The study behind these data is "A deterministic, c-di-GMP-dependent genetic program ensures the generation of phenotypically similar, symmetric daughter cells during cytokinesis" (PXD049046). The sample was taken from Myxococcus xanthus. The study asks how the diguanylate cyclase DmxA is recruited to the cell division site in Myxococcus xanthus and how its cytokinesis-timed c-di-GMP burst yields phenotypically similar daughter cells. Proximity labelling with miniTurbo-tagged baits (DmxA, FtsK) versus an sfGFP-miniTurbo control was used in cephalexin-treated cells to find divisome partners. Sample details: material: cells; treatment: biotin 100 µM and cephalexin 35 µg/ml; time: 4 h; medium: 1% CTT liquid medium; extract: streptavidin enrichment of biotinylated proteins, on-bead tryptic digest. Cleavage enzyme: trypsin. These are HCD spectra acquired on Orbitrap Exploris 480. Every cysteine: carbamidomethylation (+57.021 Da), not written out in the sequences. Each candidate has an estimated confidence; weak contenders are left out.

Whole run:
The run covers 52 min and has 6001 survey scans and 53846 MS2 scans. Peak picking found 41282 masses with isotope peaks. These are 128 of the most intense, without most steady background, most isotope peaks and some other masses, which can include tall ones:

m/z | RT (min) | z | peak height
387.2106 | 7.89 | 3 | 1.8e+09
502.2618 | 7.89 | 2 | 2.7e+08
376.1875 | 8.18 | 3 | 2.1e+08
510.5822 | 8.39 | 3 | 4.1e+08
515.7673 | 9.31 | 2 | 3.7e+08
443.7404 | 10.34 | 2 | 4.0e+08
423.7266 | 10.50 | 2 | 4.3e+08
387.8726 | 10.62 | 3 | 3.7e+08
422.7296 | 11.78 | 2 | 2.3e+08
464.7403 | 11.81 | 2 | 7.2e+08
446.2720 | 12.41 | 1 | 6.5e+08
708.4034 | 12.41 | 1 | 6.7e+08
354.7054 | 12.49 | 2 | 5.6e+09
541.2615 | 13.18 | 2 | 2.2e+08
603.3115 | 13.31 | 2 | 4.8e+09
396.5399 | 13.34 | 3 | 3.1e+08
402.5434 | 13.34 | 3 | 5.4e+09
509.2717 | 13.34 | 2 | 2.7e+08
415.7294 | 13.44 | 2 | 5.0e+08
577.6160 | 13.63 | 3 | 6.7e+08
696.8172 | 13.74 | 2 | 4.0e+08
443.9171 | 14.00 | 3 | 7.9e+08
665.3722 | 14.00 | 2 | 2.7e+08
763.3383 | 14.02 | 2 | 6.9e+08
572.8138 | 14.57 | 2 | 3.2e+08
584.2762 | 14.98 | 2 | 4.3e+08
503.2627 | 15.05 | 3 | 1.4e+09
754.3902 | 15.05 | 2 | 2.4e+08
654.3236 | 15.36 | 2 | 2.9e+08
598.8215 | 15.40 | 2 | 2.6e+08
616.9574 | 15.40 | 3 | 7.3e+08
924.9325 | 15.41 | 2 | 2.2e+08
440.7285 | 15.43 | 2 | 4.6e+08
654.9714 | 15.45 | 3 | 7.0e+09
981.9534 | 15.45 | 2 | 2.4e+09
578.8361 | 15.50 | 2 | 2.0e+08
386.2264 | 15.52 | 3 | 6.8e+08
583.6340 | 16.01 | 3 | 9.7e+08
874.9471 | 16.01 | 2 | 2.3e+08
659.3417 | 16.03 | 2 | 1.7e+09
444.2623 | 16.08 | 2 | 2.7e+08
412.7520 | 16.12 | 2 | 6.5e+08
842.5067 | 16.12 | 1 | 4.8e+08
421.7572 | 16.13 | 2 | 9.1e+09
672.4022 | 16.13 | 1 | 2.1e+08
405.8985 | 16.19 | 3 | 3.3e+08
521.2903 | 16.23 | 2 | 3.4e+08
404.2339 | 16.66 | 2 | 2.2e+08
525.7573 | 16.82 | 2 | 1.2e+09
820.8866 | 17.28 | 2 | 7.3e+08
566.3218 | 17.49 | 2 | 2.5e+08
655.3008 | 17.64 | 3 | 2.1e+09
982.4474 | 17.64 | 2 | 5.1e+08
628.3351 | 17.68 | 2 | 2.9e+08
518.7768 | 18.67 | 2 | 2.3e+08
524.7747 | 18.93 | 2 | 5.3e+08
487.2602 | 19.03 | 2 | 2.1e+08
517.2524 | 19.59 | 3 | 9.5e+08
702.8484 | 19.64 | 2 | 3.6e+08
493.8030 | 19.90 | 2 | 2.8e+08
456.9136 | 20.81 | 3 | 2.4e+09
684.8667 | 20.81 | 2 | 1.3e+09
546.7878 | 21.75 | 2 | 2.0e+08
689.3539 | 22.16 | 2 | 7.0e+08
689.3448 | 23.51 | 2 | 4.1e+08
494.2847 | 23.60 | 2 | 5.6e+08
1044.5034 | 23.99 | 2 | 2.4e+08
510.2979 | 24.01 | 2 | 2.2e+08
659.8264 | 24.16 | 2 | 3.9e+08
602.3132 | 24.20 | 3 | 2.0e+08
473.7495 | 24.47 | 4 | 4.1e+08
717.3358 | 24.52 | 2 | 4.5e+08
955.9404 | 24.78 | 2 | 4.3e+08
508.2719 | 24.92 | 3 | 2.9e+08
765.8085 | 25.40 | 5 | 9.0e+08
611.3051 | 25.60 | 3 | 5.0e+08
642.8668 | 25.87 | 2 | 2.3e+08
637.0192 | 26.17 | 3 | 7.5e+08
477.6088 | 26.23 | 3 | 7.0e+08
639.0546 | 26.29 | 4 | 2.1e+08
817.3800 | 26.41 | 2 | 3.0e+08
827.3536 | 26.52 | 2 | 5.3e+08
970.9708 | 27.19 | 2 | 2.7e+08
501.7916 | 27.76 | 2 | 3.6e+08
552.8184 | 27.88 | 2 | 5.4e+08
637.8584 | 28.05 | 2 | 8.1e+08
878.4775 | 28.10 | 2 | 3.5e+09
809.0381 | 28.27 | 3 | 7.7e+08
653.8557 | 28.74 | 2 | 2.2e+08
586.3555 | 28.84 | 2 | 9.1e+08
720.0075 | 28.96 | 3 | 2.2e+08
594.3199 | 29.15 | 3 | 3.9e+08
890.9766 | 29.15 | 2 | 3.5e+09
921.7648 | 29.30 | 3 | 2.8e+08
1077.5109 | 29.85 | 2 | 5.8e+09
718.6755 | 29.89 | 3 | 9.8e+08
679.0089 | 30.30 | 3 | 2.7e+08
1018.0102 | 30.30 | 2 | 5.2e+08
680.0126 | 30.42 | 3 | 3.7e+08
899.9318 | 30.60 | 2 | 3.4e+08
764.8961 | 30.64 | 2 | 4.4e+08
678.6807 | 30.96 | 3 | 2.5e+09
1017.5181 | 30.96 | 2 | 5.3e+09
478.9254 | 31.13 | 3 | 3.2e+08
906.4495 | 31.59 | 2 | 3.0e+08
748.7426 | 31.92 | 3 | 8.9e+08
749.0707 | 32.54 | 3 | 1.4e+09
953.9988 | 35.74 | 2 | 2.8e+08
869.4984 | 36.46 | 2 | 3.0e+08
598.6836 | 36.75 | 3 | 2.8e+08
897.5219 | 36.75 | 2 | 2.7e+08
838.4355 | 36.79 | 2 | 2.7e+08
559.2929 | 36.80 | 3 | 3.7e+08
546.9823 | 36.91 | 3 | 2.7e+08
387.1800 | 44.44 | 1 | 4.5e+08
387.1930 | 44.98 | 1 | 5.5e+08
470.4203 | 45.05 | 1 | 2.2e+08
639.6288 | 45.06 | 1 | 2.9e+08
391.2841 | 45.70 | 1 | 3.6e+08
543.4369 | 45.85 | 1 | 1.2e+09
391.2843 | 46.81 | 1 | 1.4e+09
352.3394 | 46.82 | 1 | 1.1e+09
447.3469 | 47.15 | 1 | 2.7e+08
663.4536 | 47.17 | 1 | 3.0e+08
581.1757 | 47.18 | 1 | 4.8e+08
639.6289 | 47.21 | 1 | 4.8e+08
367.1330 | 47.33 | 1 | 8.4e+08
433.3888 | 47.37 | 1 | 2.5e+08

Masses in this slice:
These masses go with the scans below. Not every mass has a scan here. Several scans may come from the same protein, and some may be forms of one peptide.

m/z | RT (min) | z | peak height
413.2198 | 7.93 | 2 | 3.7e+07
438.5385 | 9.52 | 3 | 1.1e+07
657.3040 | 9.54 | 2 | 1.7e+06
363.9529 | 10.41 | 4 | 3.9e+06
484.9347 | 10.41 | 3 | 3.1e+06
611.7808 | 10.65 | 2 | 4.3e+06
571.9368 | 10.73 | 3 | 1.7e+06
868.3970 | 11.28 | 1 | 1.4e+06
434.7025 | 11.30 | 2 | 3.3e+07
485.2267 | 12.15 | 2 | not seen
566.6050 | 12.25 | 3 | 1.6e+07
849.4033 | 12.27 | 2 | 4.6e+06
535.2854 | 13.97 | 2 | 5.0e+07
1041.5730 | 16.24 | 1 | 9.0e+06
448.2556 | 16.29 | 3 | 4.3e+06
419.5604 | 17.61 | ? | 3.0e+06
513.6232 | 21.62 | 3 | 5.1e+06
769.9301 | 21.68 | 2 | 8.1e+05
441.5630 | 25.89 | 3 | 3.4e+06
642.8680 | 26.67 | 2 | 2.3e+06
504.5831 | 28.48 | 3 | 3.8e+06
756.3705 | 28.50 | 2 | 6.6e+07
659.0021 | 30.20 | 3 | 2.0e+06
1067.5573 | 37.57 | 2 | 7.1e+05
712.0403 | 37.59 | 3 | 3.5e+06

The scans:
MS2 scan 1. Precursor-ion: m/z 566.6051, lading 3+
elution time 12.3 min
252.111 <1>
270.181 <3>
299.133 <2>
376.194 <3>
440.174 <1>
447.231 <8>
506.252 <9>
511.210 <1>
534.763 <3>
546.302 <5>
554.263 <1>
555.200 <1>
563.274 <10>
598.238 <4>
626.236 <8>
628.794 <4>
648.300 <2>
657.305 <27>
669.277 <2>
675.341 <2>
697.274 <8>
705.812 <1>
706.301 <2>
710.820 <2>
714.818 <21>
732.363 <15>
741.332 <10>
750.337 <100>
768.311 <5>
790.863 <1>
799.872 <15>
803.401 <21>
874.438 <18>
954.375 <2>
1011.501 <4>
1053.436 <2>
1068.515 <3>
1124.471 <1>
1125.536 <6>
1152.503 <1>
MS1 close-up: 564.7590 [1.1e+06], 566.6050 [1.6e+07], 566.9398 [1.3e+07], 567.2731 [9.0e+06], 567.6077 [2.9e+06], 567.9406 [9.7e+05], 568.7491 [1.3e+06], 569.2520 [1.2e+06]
Plausible peptides: {"VVADGMGGHAAGEVASNR": "almost certain, 99%"}
Source protein: Stp1/IreP family PP2C-type Ser/Thr phosphatase (HNV28_02915, A0A4Y6CC28)
Assignments:
GGH internal	252.111
b3	270.181
y3	376.194
y4	447.231
y10 2+	506.252
y11 2+	534.763
y5	546.302
y12-H2O 2+	554.263
y12 2+	563.274
y13 2+	628.794
y14-H2O 2+	648.300
y14 2+	657.305
y6	675.341
y15-H2O 2+	705.812
y15-NH3 2+	706.301
y15 2+	714.818
y7	732.363
y16-H2O 2+	741.332
y16 2+	750.337
y17-H2O 2+	790.863
y17 2+	799.872
y8	803.401
y9	874.438
y10	1011.501
y11	1068.515
y12	1125.536
b13	1152.503

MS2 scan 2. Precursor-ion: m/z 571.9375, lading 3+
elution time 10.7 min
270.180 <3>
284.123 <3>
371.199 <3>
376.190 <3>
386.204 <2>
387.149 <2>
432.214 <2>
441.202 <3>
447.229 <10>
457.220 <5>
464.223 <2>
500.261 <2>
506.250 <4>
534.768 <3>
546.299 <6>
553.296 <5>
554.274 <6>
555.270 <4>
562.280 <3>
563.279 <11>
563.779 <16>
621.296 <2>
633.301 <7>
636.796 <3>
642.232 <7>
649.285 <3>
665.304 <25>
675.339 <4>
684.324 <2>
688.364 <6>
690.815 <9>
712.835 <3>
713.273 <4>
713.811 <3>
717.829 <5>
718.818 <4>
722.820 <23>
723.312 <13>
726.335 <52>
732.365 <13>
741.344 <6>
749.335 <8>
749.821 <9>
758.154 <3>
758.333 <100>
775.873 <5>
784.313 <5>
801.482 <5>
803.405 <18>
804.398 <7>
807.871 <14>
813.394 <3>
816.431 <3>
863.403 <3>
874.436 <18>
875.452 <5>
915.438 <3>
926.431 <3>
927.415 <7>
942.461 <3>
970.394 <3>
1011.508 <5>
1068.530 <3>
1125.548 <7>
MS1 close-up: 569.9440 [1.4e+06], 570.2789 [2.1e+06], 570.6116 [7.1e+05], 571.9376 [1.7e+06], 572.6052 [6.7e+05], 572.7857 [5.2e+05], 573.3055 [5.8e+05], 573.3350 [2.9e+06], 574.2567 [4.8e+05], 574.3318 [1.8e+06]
Against scan 1, this peptide measures about 16.00 Da heavier. Shared peaks include scan 1's y8, y9, y10, y10 2+, y11, y11 2+, y12 and y12 2+. Moved by the same mass, divided by the ion's charge: that scan's y13 2+ to 636.796, y14 2+ to 665.304, y15 2+ to 722.820, y16 2+ to 758.333, y17 2+ to 807.871.
Plausible peptides: {"VVADGM(+15.99)GGHAAGEVASNR": "almost certain, 99%"}
Source protein: Stp1/IreP family PP2C-type Ser/Thr phosphatase (HNV28_02915, A0A4Y6CC28)
Assignments:
b3	270.180
y3	376.190
y4	447.229
y10 2+	506.250
y11 2+	534.768
y5	546.299
y12-H2O 2+	554.274
y12 2+	563.279
y14-CH4SO 2+	633.301
y13 2+	636.796
y14 2+	665.304
y6	675.339
y15-CH4SO 2+	690.815
y15-H2O 2+	713.811
y15 2+	722.820
y16-CH4SO 2+	726.335
y7	732.365
y16-H2O 2+	749.335
y16-NH3 2+	749.821
y16 2+	758.333
y17-CH4SO 2+	775.873
y8	803.405
y17 2+	807.871
y9	874.436
y10	1011.508
y11	1068.530
y12	1125.548

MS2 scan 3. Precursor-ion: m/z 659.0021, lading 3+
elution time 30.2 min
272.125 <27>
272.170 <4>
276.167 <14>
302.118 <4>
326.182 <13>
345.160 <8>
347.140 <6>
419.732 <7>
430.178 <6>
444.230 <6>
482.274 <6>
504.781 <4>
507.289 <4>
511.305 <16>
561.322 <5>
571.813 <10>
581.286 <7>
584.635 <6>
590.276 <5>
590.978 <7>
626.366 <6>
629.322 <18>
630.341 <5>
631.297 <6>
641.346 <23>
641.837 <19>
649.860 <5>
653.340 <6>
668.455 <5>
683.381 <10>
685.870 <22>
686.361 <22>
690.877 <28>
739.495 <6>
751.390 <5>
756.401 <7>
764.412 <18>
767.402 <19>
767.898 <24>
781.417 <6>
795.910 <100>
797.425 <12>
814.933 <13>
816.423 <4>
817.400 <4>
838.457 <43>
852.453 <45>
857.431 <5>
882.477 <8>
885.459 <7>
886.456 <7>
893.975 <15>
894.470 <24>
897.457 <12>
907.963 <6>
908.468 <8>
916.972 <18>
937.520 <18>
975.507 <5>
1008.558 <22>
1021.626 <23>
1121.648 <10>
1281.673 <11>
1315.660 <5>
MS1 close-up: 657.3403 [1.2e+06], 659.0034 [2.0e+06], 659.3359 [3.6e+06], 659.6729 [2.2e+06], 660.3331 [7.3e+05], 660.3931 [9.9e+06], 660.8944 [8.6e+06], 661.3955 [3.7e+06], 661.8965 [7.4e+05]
Plausible peptides: {"GMGTTFVCLAVGGNKGVIGH": "almost certain, 99%"}
Source protein: Stp1/IreP family PP2C-type Ser/Thr phosphatase (HNV28_02915, A0A4Y6CC28)
Assignments:
y3	326.182
CLA internal	345.160
b4	347.140
y9 2+	419.732
b5-H2O	430.178
VCLA internal	444.230
y5	482.274
y11 2+	504.781
y12 2+	561.322
y13 2+	641.346
y14 2+	690.877
y15 2+	764.412
y8	781.417
y16 2+	814.933
y9	838.457
y18-NH3 2+	885.459
y18 2+	893.975
y18 2+ isotope	894.470
y10	937.520
y11	1008.558
y12	1121.648
y13	1281.673

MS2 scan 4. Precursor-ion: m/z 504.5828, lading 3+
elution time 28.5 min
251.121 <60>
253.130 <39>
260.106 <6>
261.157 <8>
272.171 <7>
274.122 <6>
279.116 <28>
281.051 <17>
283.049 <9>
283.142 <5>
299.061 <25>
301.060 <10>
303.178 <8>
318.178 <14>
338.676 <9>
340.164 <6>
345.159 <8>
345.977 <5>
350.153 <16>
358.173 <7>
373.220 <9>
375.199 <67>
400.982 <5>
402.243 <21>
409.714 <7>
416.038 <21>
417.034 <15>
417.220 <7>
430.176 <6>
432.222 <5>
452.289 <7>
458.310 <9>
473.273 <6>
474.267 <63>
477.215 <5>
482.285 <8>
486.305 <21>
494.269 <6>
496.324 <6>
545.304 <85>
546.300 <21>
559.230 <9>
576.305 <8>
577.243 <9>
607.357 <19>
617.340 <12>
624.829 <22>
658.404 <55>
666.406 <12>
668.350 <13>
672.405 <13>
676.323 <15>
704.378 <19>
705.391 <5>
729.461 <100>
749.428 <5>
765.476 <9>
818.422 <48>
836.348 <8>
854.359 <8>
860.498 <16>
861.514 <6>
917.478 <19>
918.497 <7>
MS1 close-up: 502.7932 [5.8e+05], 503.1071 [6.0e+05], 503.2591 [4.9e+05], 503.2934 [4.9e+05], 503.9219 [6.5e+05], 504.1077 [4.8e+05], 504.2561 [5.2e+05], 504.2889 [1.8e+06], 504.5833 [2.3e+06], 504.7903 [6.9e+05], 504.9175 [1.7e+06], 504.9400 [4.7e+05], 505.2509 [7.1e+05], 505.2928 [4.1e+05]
Against scan 3, this peptide measures about 463.26 Da lighter. Moved by the same mass, divided by the ion's charge: that scan's y9 to 375.199 (y4 here), y10 to 474.267 (y5 here), y11 to 545.304 (y6 here), y13 to 818.422 (y8 here), y13 2+ to 409.714 (y8 2+ here).
Plausible peptides: {"GMGTTFVCLAVGGNK": "almost certain, 99%"}
Source protein: Stp1/IreP family PP2C-type Ser/Thr phosphatase (HNV28_02915, A0A4Y6CC28)
Assignments:
y2	261.157
y3	318.178
CLA internal	345.159
y4-NH3	358.173
y4	375.199
y8 2+	409.714
b5-H2O	430.176
y5	474.267
y6	545.304
b6-H2O	577.243
y12-H2O 2+	624.829
y8	818.422
b8-H2O	836.348
b8	854.359
y9	917.478
Another precursor seems to contribute: FMALSLAVR [z=2] - b2 279.116, b3 350.153, y4 458.310, y7 729.461, y8 860.498

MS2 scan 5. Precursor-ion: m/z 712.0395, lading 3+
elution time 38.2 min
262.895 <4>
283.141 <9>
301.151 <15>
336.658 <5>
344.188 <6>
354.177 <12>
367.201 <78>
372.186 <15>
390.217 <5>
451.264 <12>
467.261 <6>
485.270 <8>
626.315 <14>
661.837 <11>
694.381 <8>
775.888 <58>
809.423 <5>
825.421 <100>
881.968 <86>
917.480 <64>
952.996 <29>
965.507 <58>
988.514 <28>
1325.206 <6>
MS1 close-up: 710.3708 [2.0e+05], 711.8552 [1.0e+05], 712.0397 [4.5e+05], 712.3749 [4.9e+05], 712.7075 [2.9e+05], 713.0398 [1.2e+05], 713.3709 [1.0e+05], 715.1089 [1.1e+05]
Plausible peptides: {"SAAAALVEVAVQRACADIYR": "highly likely, 90%"}
Source protein: Stp1/IreP family PP2C-type Ser/Thr phosphatase (HNV28_02915, A0A4Y6CC28)
Assignments:
b4-H2O	283.141
b4	301.151
b5-H2O	354.177
b5	372.186
y3	451.264
b6-H2O	467.261
b6	485.270
y10 2+	626.315
y11 2+	661.837
y13 2+	775.888
y14 2+	825.421
y15 2+	881.968
y16 2+	917.480
y17 2+	952.996
y18 2+	988.514

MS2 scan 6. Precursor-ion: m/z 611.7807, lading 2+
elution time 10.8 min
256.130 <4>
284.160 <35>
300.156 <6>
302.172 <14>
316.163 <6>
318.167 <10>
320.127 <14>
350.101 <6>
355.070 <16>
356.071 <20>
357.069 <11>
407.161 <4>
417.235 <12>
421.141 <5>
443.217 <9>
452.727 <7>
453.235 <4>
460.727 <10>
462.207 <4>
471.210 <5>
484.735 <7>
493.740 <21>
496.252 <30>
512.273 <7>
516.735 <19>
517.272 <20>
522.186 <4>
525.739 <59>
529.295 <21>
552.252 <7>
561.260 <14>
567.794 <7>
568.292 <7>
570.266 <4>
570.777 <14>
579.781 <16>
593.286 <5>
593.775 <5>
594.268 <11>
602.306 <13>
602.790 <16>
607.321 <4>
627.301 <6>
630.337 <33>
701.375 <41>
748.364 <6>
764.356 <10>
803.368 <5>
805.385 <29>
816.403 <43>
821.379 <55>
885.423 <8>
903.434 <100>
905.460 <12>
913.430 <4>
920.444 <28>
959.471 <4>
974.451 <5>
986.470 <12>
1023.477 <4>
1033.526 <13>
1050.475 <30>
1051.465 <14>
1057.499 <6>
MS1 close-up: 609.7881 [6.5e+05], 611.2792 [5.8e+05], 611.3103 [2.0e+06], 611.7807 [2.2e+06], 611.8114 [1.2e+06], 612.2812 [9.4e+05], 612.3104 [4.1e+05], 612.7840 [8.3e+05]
Plausible peptides: {"TAM(+15.99)SDATK(+226.08)R": "highly likely, 90%"}
Source protein: Stp1/IreP family PP2C-type Ser/Thr phosphatase (HNV28_02915, A0A4Y6CC28)
Assignments:
b3-CH4SO	256.130
b3	320.127
M(+15.99)SD internal	350.101
b4	407.161
AM(+15.99)SD internal	421.141
y6-H2O 2+	443.217
y7-CH4SO 2+	493.740
y7-H2O 2+	516.735
b5	522.186
y7 2+	525.739
y2	529.295
y8-H2O 2+	552.252
y8 2+	561.260
precursor-CH4SO 2+	579.781
y3	630.337
y4	701.375
y5	816.403
y6-H2O	885.423
y6	903.434
y7-CH4SO	986.470
y7	1050.475

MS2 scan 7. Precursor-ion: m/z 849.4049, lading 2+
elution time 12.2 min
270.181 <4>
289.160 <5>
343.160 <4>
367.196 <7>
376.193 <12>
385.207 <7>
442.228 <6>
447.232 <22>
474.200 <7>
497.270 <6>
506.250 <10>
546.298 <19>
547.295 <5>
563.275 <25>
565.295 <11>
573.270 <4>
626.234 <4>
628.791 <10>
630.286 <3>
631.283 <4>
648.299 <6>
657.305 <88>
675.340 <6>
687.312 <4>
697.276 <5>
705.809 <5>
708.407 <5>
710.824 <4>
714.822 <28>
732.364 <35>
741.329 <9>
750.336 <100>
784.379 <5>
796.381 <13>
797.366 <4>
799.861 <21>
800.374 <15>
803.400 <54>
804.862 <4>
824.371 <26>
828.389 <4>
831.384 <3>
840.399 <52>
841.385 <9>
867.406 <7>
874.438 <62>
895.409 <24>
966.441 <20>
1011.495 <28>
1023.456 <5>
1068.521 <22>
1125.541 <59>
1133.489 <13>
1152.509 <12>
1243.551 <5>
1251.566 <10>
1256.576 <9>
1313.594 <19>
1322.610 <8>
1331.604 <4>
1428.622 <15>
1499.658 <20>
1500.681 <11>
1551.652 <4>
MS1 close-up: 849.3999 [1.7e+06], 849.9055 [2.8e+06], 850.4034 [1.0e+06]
The same neutral mass as scan 1, in a different charge state and at about the same time. Recurring here: scan 1's y11, y12, y12 2+, y13 2+, y14 2+, y15 2+, y16 2+ and y17 2+.
Plausible peptides: {"VVADGMGGHAAGEVASNR": "almost certain, 99%"}
Source protein: Stp1/IreP family PP2C-type Ser/Thr phosphatase (HNV28_02915, A0A4Y6CC28)
Assignments:
b3	270.181
y2	289.160
VADG internal	343.160
b4-H2O	367.196
y3	376.193
b4	385.207
b5	442.228
y4	447.232
y10 2+	506.250
y5	546.298
y12 2+	563.275
b6	573.270
y13 2+	628.791
b7	630.286
y14-H2O 2+	648.299
y14 2+	657.305
y6	675.340
b8	687.312
y15-H2O 2+	705.809
y15 2+	714.822
y7	732.364
y16-H2O 2+	741.329
y16 2+	750.336
y17 2+	799.861
y8	803.400
b9	824.371
precursor-H2O 2+	840.399
y9	874.438
b10	895.409
b11	966.441
y10	1011.495
b12	1023.456
y11	1068.521
y12	1125.541
b13	1152.509
b14	1251.566
y13	1256.576
y14	1313.594
b15	1322.610
y15	1428.622
y16	1499.658

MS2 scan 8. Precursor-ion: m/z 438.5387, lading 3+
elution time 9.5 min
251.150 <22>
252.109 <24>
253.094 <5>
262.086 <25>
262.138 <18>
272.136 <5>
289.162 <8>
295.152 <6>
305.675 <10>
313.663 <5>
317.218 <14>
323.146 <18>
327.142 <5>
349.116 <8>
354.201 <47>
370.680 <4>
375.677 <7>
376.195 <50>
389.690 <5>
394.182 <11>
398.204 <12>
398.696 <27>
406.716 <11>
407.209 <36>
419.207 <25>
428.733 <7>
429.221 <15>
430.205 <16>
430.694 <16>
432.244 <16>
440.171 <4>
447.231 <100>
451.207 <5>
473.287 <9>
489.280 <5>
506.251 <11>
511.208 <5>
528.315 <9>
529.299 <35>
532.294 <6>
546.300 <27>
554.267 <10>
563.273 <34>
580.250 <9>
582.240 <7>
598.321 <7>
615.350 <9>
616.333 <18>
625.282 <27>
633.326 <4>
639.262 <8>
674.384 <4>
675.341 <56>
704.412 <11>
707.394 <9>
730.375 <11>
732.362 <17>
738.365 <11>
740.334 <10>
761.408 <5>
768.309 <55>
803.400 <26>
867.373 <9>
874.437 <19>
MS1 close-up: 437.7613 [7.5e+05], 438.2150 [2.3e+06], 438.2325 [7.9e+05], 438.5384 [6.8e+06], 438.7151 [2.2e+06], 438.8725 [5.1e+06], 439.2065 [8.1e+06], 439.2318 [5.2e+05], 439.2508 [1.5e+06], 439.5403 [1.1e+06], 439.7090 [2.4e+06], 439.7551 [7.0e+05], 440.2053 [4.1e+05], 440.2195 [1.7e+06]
Against scan 1, the neutral mass is about 384.20 Da lighter. Shared peaks include scan 1's y4, y5, y6, y7, y8, y9, y10 2+ and y12 2+. Shifted by that mass: that scan's b13 to 768.309 (b9 here).
Plausible peptides: {"GMGGHAAGEVASNR": "almost certain, 99%"}
Source protein: Stp1/IreP family PP2C-type Ser/Thr phosphatase (HNV28_02915, A0A4Y6CC28)
Assignments:
GGH internal	252.109
y2-NH3	272.136
y2	289.162
GGHA internal	323.146
y3	376.195
y4-H2O	429.221
y4-NH3	430.205
b5	440.171
y4	447.231
y10 2+	506.251
b6	511.208
y5	546.300
y12-H2O 2+	554.267
y12 2+	563.273
b7	582.240
b8	639.262
y6	675.341
y7	732.362
b9	768.309
y8	803.400
b10	867.373
y9	874.437

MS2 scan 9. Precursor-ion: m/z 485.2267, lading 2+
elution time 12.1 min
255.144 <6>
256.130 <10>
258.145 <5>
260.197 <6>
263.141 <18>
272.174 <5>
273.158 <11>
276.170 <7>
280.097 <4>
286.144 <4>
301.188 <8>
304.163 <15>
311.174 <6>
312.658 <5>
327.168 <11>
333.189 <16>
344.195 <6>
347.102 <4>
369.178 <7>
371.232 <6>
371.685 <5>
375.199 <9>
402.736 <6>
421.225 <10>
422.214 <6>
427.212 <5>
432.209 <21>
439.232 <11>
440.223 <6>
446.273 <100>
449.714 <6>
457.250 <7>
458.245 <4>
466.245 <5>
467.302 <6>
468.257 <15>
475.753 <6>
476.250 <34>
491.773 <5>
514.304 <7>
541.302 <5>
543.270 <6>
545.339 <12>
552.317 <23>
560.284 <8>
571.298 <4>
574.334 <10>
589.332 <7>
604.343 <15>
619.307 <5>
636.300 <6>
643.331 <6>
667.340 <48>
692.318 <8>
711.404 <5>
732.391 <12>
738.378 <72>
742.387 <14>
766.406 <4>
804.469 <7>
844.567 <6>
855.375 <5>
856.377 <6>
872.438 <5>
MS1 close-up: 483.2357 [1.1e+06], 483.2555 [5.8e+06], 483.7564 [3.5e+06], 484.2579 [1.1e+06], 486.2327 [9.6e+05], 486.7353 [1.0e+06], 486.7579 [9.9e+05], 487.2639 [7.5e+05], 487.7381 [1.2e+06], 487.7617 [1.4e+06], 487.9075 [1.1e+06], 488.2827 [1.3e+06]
Plausible peptides: {"ACADIYRT": "almost certain, 99%"}
Source protein: Stp1/IreP family PP2C-type Ser/Thr phosphatase (HNV28_02915, A0A4Y6CC28)
Assignments:
y2	276.170
CAD internal	347.102
y3-H2O	421.225
y3	439.232
y7 2+	449.714
y4	552.317
y5	667.340
y6	738.378

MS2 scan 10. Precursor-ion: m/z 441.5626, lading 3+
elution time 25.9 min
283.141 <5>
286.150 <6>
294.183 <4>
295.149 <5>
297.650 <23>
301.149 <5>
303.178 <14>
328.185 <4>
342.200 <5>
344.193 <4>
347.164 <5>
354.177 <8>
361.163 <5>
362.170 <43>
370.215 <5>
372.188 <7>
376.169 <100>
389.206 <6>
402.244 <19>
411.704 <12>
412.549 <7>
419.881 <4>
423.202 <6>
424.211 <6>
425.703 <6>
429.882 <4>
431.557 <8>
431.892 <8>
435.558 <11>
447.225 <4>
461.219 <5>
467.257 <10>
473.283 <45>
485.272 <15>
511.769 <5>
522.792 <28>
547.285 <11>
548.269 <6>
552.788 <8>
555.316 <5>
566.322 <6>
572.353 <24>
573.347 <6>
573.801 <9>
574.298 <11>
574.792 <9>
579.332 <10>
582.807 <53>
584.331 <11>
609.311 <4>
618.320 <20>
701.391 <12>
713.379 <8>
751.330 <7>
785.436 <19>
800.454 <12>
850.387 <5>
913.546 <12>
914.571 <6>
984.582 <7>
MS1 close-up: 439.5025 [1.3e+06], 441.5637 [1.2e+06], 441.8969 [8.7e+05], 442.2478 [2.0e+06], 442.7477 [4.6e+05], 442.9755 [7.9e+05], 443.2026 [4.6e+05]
Against scan 5, this peptide measures about 811.43 Da lighter. Recurring here: that scan's b4, b5 and b6. Shifted by that mass, divided by the ion's charge: scan 5's y16 2+ to 511.769 (y9 2+ here), y17 2+ to 547.285 (y10 2+ here), y18 2+ to 582.807 (y11 2+ here).
Plausible peptides: {"SAAAALVEVAVQR + a calcium ion in place of two protons (+37.947 Da) (site open)": "highly likely, 90%"}
Source protein: Stp1/IreP family PP2C-type Ser/Thr phosphatase (HNV28_02915, A0A4Y6CC28)
Assignments:
b4-H2O	283.141
y2-NH3	286.150
b4	301.149
y2	303.178
a5	344.193
b5-H2O	354.177
b5	372.188
y3	402.244
y12 3+	412.549
precursor-H2O 3+	435.558
b6-H2O	467.257
y4	473.283
b6	485.272
y9 2+	511.769
y10 2+	547.285
y5	572.353
y11-H2O 2+	573.801
y11-NH3 2+	574.298
y11 2+	582.807
y12 2+	618.320
b8	751.330

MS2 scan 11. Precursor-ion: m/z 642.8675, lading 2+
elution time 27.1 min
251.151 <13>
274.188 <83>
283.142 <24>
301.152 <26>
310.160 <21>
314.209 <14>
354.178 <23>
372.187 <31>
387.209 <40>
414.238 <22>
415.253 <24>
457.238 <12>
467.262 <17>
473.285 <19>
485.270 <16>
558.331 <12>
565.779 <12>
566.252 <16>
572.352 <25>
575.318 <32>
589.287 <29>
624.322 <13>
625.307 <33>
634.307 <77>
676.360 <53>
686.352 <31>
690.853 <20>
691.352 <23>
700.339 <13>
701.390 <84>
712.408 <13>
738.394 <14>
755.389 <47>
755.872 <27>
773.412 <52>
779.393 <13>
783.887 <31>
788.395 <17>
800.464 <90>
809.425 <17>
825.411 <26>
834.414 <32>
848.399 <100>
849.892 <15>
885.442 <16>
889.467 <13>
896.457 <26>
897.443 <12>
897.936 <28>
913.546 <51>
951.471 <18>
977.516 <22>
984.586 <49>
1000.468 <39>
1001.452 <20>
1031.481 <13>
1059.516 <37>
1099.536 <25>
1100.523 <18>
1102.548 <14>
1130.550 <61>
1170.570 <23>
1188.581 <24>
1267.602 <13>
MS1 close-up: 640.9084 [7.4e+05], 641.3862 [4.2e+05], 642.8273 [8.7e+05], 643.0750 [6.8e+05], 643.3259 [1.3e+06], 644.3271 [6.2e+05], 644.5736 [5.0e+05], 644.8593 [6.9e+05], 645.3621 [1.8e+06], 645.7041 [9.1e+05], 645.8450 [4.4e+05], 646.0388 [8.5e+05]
Relative to scan 10, this peptide measures about 37.95 Da lighter. Shared peaks include that scan's b4, b5, b6, y4 and y5.
Plausible peptides: {"SAAAALVEVAVQR": "almost certain, 99%"}
Source protein: Stp1/IreP family PP2C-type Ser/Thr phosphatase (HNV28_02915, A0A4Y6CC28)
Assignments:
b4-H2O	283.142
b4	301.152
b5-H2O	354.178
b5	372.187
b6-H2O	467.262
y4	473.285
b6	485.270
y5	572.352
y6	701.390
y7	800.464
y8	913.546
y9	984.586
Another precursor seems to contribute: IAVDELGEFYK [z=2] - y7 885.442, y8 1000.468, y9 1099.536, y10 1170.570

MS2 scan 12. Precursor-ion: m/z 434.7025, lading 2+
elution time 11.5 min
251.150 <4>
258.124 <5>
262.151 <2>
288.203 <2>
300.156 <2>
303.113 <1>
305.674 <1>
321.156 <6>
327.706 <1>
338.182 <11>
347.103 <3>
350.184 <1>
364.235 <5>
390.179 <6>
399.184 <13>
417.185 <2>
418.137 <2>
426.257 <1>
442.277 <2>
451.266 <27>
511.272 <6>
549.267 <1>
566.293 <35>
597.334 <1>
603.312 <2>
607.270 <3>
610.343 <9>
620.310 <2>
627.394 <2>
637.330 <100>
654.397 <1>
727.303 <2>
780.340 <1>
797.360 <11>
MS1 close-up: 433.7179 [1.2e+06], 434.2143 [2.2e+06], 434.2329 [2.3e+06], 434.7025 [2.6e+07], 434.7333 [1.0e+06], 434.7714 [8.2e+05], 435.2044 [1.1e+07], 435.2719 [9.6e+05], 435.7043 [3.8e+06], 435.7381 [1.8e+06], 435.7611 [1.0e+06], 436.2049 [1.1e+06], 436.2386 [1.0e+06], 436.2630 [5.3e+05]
Relative to scan 9, the neutral mass is about 101.05 Da lighter. Moved by the same mass, divided by the ion's charge: scan 9's y3 to 338.182 (y2 here), y4 to 451.266 (y3 here), y5 to 566.293 (y4 here), y6 to 637.330 (y5 here), y7 2+ to 399.184 (y6 2+ here).
Plausible peptides: {"ACADIYR": "almost certain, 99%"}
Source protein: Stp1/IreP family PP2C-type Ser/Thr phosphatase (HNV28_02915, A0A4Y6CC28)
Assignments:
ADI internal	300.156
b3	303.113
y2-NH3	321.156
y2	338.182
CAD internal	347.103
y6-H2O 2+	390.179
y6 2+	399.184
b4	418.137
y3	451.266
y4-NH3	549.267
y4	566.293
y5-NH3	620.310
y5	637.330
y6-NH3	780.340
y6	797.360

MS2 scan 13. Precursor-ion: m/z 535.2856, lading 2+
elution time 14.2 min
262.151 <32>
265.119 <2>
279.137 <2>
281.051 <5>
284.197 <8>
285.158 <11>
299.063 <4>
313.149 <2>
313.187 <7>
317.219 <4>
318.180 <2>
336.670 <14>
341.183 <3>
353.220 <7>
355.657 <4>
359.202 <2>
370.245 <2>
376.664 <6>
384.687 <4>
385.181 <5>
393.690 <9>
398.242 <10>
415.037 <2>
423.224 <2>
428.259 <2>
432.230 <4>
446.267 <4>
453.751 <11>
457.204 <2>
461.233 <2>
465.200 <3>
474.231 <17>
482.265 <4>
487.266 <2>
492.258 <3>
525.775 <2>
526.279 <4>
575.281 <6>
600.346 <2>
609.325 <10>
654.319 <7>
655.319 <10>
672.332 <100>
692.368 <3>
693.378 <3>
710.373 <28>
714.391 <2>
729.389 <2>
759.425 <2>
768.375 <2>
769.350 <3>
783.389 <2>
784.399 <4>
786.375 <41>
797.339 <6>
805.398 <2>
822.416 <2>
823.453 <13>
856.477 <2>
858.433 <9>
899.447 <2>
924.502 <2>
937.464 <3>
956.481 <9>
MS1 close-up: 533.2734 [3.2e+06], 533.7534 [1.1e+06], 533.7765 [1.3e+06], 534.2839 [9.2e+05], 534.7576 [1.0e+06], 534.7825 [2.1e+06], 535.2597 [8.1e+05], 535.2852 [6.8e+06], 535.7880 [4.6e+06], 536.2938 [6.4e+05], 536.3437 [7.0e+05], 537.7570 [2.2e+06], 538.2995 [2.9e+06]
Plausible peptides: {"LGINPTPDSR": "almost certain, 99%"}
Source protein: Stp1/IreP family PP2C-type Ser/Thr phosphatase (HNV28_02915, A0A4Y6CC28)
Assignments:
y2	262.151
y5-H2O 2+	279.137
b3	284.197
GIN internal	285.158
NPT internal	313.149
y6 2+	336.670
a4	370.245
y7-H2O 2+	384.687
y7-NH3 2+	385.181
y7 2+	393.690
b4	398.242
y4-NH3	457.204
y4	474.231
precursor-H2O 2+	526.279
y5	575.281
y6-H2O	654.319
y6	672.332
y7-NH3	769.350
y7	786.375
y9	956.481

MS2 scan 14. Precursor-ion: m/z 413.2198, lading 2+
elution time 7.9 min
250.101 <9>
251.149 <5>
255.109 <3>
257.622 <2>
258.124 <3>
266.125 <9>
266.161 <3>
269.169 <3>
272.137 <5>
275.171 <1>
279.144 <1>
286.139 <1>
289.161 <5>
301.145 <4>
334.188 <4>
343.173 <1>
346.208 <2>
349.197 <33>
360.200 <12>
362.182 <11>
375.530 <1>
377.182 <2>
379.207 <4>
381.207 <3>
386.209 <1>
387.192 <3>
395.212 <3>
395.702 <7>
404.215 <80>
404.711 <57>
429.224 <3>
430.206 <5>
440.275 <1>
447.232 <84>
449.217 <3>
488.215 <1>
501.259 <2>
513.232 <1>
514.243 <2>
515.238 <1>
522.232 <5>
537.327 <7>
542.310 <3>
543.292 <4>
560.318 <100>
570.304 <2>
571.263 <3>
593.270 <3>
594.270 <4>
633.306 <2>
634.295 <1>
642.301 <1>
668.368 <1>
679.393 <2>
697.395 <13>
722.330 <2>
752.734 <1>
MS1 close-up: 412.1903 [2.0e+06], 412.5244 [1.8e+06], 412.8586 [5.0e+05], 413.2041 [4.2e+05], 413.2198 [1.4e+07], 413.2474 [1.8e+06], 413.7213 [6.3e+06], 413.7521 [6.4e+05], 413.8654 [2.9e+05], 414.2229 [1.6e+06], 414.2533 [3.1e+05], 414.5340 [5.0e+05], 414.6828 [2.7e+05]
Plausible peptides: {"QHISANR": "almost certain, 99%"}
Source protein: Stp1/IreP family PP2C-type Ser/Thr phosphatase (HNV28_02915, A0A4Y6CC28)
Assignments:
HI internal	251.149
b2	266.125
y2-NH3	272.137
y2	289.161
y3-NH3	343.173
y6 2+	349.197
y3	360.200
b3-NH3	362.182
b3	379.207
precursor-H2O 2+	404.215
precursor-NH3 2+	404.711
y4-H2O	429.224
y4-NH3	430.206
y4	447.232
b4-NH3	449.217
y5-H2O	542.310
y5-NH3	543.292
y5	560.318
b6-H2O	633.306
b6-NH3	634.295

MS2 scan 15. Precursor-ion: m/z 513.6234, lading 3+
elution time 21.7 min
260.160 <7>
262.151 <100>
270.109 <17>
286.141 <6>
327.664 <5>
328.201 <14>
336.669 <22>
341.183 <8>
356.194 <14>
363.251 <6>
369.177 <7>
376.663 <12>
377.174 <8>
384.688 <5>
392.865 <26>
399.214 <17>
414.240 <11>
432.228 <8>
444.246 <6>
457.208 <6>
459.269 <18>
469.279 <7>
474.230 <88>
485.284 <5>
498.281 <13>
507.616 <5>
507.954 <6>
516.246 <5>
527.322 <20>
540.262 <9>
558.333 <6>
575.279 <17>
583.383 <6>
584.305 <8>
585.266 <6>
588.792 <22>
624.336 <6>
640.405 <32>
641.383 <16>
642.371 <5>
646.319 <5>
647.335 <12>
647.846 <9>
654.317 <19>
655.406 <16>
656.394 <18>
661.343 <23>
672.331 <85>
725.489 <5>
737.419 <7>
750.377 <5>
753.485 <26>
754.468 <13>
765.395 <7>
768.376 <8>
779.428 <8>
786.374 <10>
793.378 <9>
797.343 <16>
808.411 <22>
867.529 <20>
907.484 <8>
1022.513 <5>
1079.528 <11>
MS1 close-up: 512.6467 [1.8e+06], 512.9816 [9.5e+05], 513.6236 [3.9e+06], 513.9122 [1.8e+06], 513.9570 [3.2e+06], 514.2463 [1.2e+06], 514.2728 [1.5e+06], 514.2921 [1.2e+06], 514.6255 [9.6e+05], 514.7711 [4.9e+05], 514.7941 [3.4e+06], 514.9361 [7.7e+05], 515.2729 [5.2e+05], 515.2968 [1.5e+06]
Against scan 13, this peptide measures about 469.29 Da heavier. Recurring here: scan 13's y2, y4, y5, y6, y6 2+ and y7. Shifted by that mass: scan 13's b3 to 753.485 (b7 here), b4 to 867.529 (b8 here).
Plausible peptides: {"LLKDLGINPTPDSR": "almost certain, 99%"}
Source protein: Stp1/IreP family PP2C-type Ser/Thr phosphatase (HNV28_02915, A0A4Y6CC28)
Assignments:
y2	262.151
DLG internal	286.141
y6-H2O 2+	327.664
y6 2+	336.669
y3	377.174
y7-H2O 2+	384.688
y4-NH3	457.208
y4	474.230
precursor-H2O 3+	507.616
precursor-H2O 3+ isotope	507.954
y5	575.279
b5	583.383
b6	640.405
y12-H2O 2+	647.846
y6-H2O	654.317
y6	672.331
a7	725.489
b7	753.485
y7	786.374
b8	867.529

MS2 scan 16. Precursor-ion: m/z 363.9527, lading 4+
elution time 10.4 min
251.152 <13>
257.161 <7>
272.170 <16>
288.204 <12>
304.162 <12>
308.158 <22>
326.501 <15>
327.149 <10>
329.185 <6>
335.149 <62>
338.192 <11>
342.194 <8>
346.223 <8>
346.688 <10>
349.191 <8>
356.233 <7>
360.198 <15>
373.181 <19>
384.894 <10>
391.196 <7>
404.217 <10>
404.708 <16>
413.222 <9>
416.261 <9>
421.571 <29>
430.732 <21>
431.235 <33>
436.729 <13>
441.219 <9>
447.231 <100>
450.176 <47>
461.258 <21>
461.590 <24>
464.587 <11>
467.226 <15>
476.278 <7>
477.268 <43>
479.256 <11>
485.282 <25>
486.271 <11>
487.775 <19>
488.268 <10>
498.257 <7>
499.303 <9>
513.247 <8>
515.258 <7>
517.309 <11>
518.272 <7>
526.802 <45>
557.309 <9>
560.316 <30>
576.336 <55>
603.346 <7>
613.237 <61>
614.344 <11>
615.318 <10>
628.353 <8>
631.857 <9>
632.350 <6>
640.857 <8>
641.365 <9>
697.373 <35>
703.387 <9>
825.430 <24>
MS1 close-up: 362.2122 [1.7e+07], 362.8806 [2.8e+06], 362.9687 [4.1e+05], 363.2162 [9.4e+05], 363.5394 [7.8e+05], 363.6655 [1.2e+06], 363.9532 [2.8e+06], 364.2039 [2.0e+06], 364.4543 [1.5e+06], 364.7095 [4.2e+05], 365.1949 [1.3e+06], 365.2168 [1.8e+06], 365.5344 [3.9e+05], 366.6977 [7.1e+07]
Relative to scan 14, the neutral mass is about 627.36 Da heavier. Recurring here: scan 14's y3, y4, y5 and y6 2+.
Plausible peptides: {"ATEVVKQHISANR": "almost certain, 99%"}
Source protein: Stp1/IreP family PP2C-type Ser/Thr phosphatase (HNV28_02915, A0A4Y6CC28)
Assignments:
y6 2+	349.191
y3	360.198
y7-H2O 2+	404.217
y7-NH3 2+	404.708
y7 2+	413.222
y4	447.231
y12 3+	461.258
y12 3+ isotope	461.590
y8 2+	477.268
y9 2+	526.802
y5	560.316
y10 2+	576.336
y11-H2O 2+	631.857
y11-NH3 2+	632.350
y11 2+	640.857
y11 2+ isotope	641.365
y6	697.373
y7	825.430

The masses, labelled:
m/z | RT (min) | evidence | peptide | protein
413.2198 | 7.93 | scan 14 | QHISANR | Stp1/IreP family PP2C-type Ser/Thr phosphatase (A0A4Y6CC28)
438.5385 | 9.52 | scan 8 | GMGGHAAGEVASNR | Stp1/IreP family PP2C-type Ser/Thr phosphatase (A0A4Y6CC28)
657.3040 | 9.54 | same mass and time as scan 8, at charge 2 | GMGGHAAGEVASNR | Stp1/IreP family PP2C-type Ser/Thr phosphatase (A0A4Y6CC28)
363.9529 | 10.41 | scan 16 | ATEVVKQHISANR | Stp1/IreP family PP2C-type Ser/Thr phosphatase (A0A4Y6CC28)
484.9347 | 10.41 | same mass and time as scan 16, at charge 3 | ATEVVKQHISANR | Stp1/IreP family PP2C-type Ser/Thr phosphatase (A0A4Y6CC28)
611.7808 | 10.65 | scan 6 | TAM(+15.99)SDATK(+226.08)R | Stp1/IreP family PP2C-type Ser/Thr phosphatase (A0A4Y6CC28)
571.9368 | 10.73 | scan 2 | VVADGM(+15.99)GGHAAGEVASNR | Stp1/IreP family PP2C-type Ser/Thr phosphatase (A0A4Y6CC28)
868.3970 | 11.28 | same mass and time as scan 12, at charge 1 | ACADIYR | Stp1/IreP family PP2C-type Ser/Thr phosphatase (A0A4Y6CC28)
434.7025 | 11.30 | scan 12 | ACADIYR | Stp1/IreP family PP2C-type Ser/Thr phosphatase (A0A4Y6CC28)
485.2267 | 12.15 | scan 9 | ACADIYRT | Stp1/IreP family PP2C-type Ser/Thr phosphatase (A0A4Y6CC28)
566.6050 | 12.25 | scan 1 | VVADGMGGHAAGEVASNR | Stp1/IreP family PP2C-type Ser/Thr phosphatase (A0A4Y6CC28)
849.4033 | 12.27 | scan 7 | VVADGMGGHAAGEVASNR | Stp1/IreP family PP2C-type Ser/Thr phosphatase (A0A4Y6CC28)
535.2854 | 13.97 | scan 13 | LGINPTPDSR | Stp1/IreP family PP2C-type Ser/Thr phosphatase (A0A4Y6CC28)
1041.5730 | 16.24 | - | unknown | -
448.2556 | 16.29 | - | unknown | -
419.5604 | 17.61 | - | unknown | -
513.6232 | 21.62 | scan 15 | LLKDLGINPTPDSR | Stp1/IreP family PP2C-type Ser/Thr phosphatase (A0A4Y6CC28)
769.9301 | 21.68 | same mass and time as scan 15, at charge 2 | LLKDLGINPTPDSR | Stp1/IreP family PP2C-type Ser/Thr phosphatase (A0A4Y6CC28)
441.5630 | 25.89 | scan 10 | SAAAALVEVAVQR and a calcium ion in place of two protons (+37.947 Da), position not fixed by the fragments | Stp1/IreP family PP2C-type Ser/Thr phosphatase (A0A4Y6CC28)
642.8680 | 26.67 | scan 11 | SAAAALVEVAVQR | Stp1/IreP family PP2C-type Ser/Thr phosphatase (A0A4Y6CC28)
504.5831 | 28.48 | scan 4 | GMGTTFVCLAVGGNK | Stp1/IreP family PP2C-type Ser/Thr phosphatase (A0A4Y6CC28)
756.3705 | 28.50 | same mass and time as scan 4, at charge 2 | GMGTTFVCLAVGGNK | Stp1/IreP family PP2C-type Ser/Thr phosphatase (A0A4Y6CC28)
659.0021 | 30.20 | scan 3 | GMGTTFVCLAVGGNKGVIGH | Stp1/IreP family PP2C-type Ser/Thr phosphatase (A0A4Y6CC28)
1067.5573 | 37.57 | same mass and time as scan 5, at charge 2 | SAAAALVEVAVQRACADIYR | Stp1/IreP family PP2C-type Ser/Thr phosphatase (A0A4Y6CC28)
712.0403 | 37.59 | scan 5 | SAAAALVEVAVQRACADIYR | Stp1/IreP family PP2C-type Ser/Thr phosphatase (A0A4Y6CC28)

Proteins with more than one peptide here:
- Scans 1, 2, 3, 4, 5, 6, 7, 8, 9, 10, 11, 12, 13, 14, 15 and 16: 13 peptides of Stp1/IreP family PP2C-type Ser/Thr phosphatase (HNV28_02915, A0A4Y6CC28). These scans cover residues 37-67 and 69-131 of its 427 residues.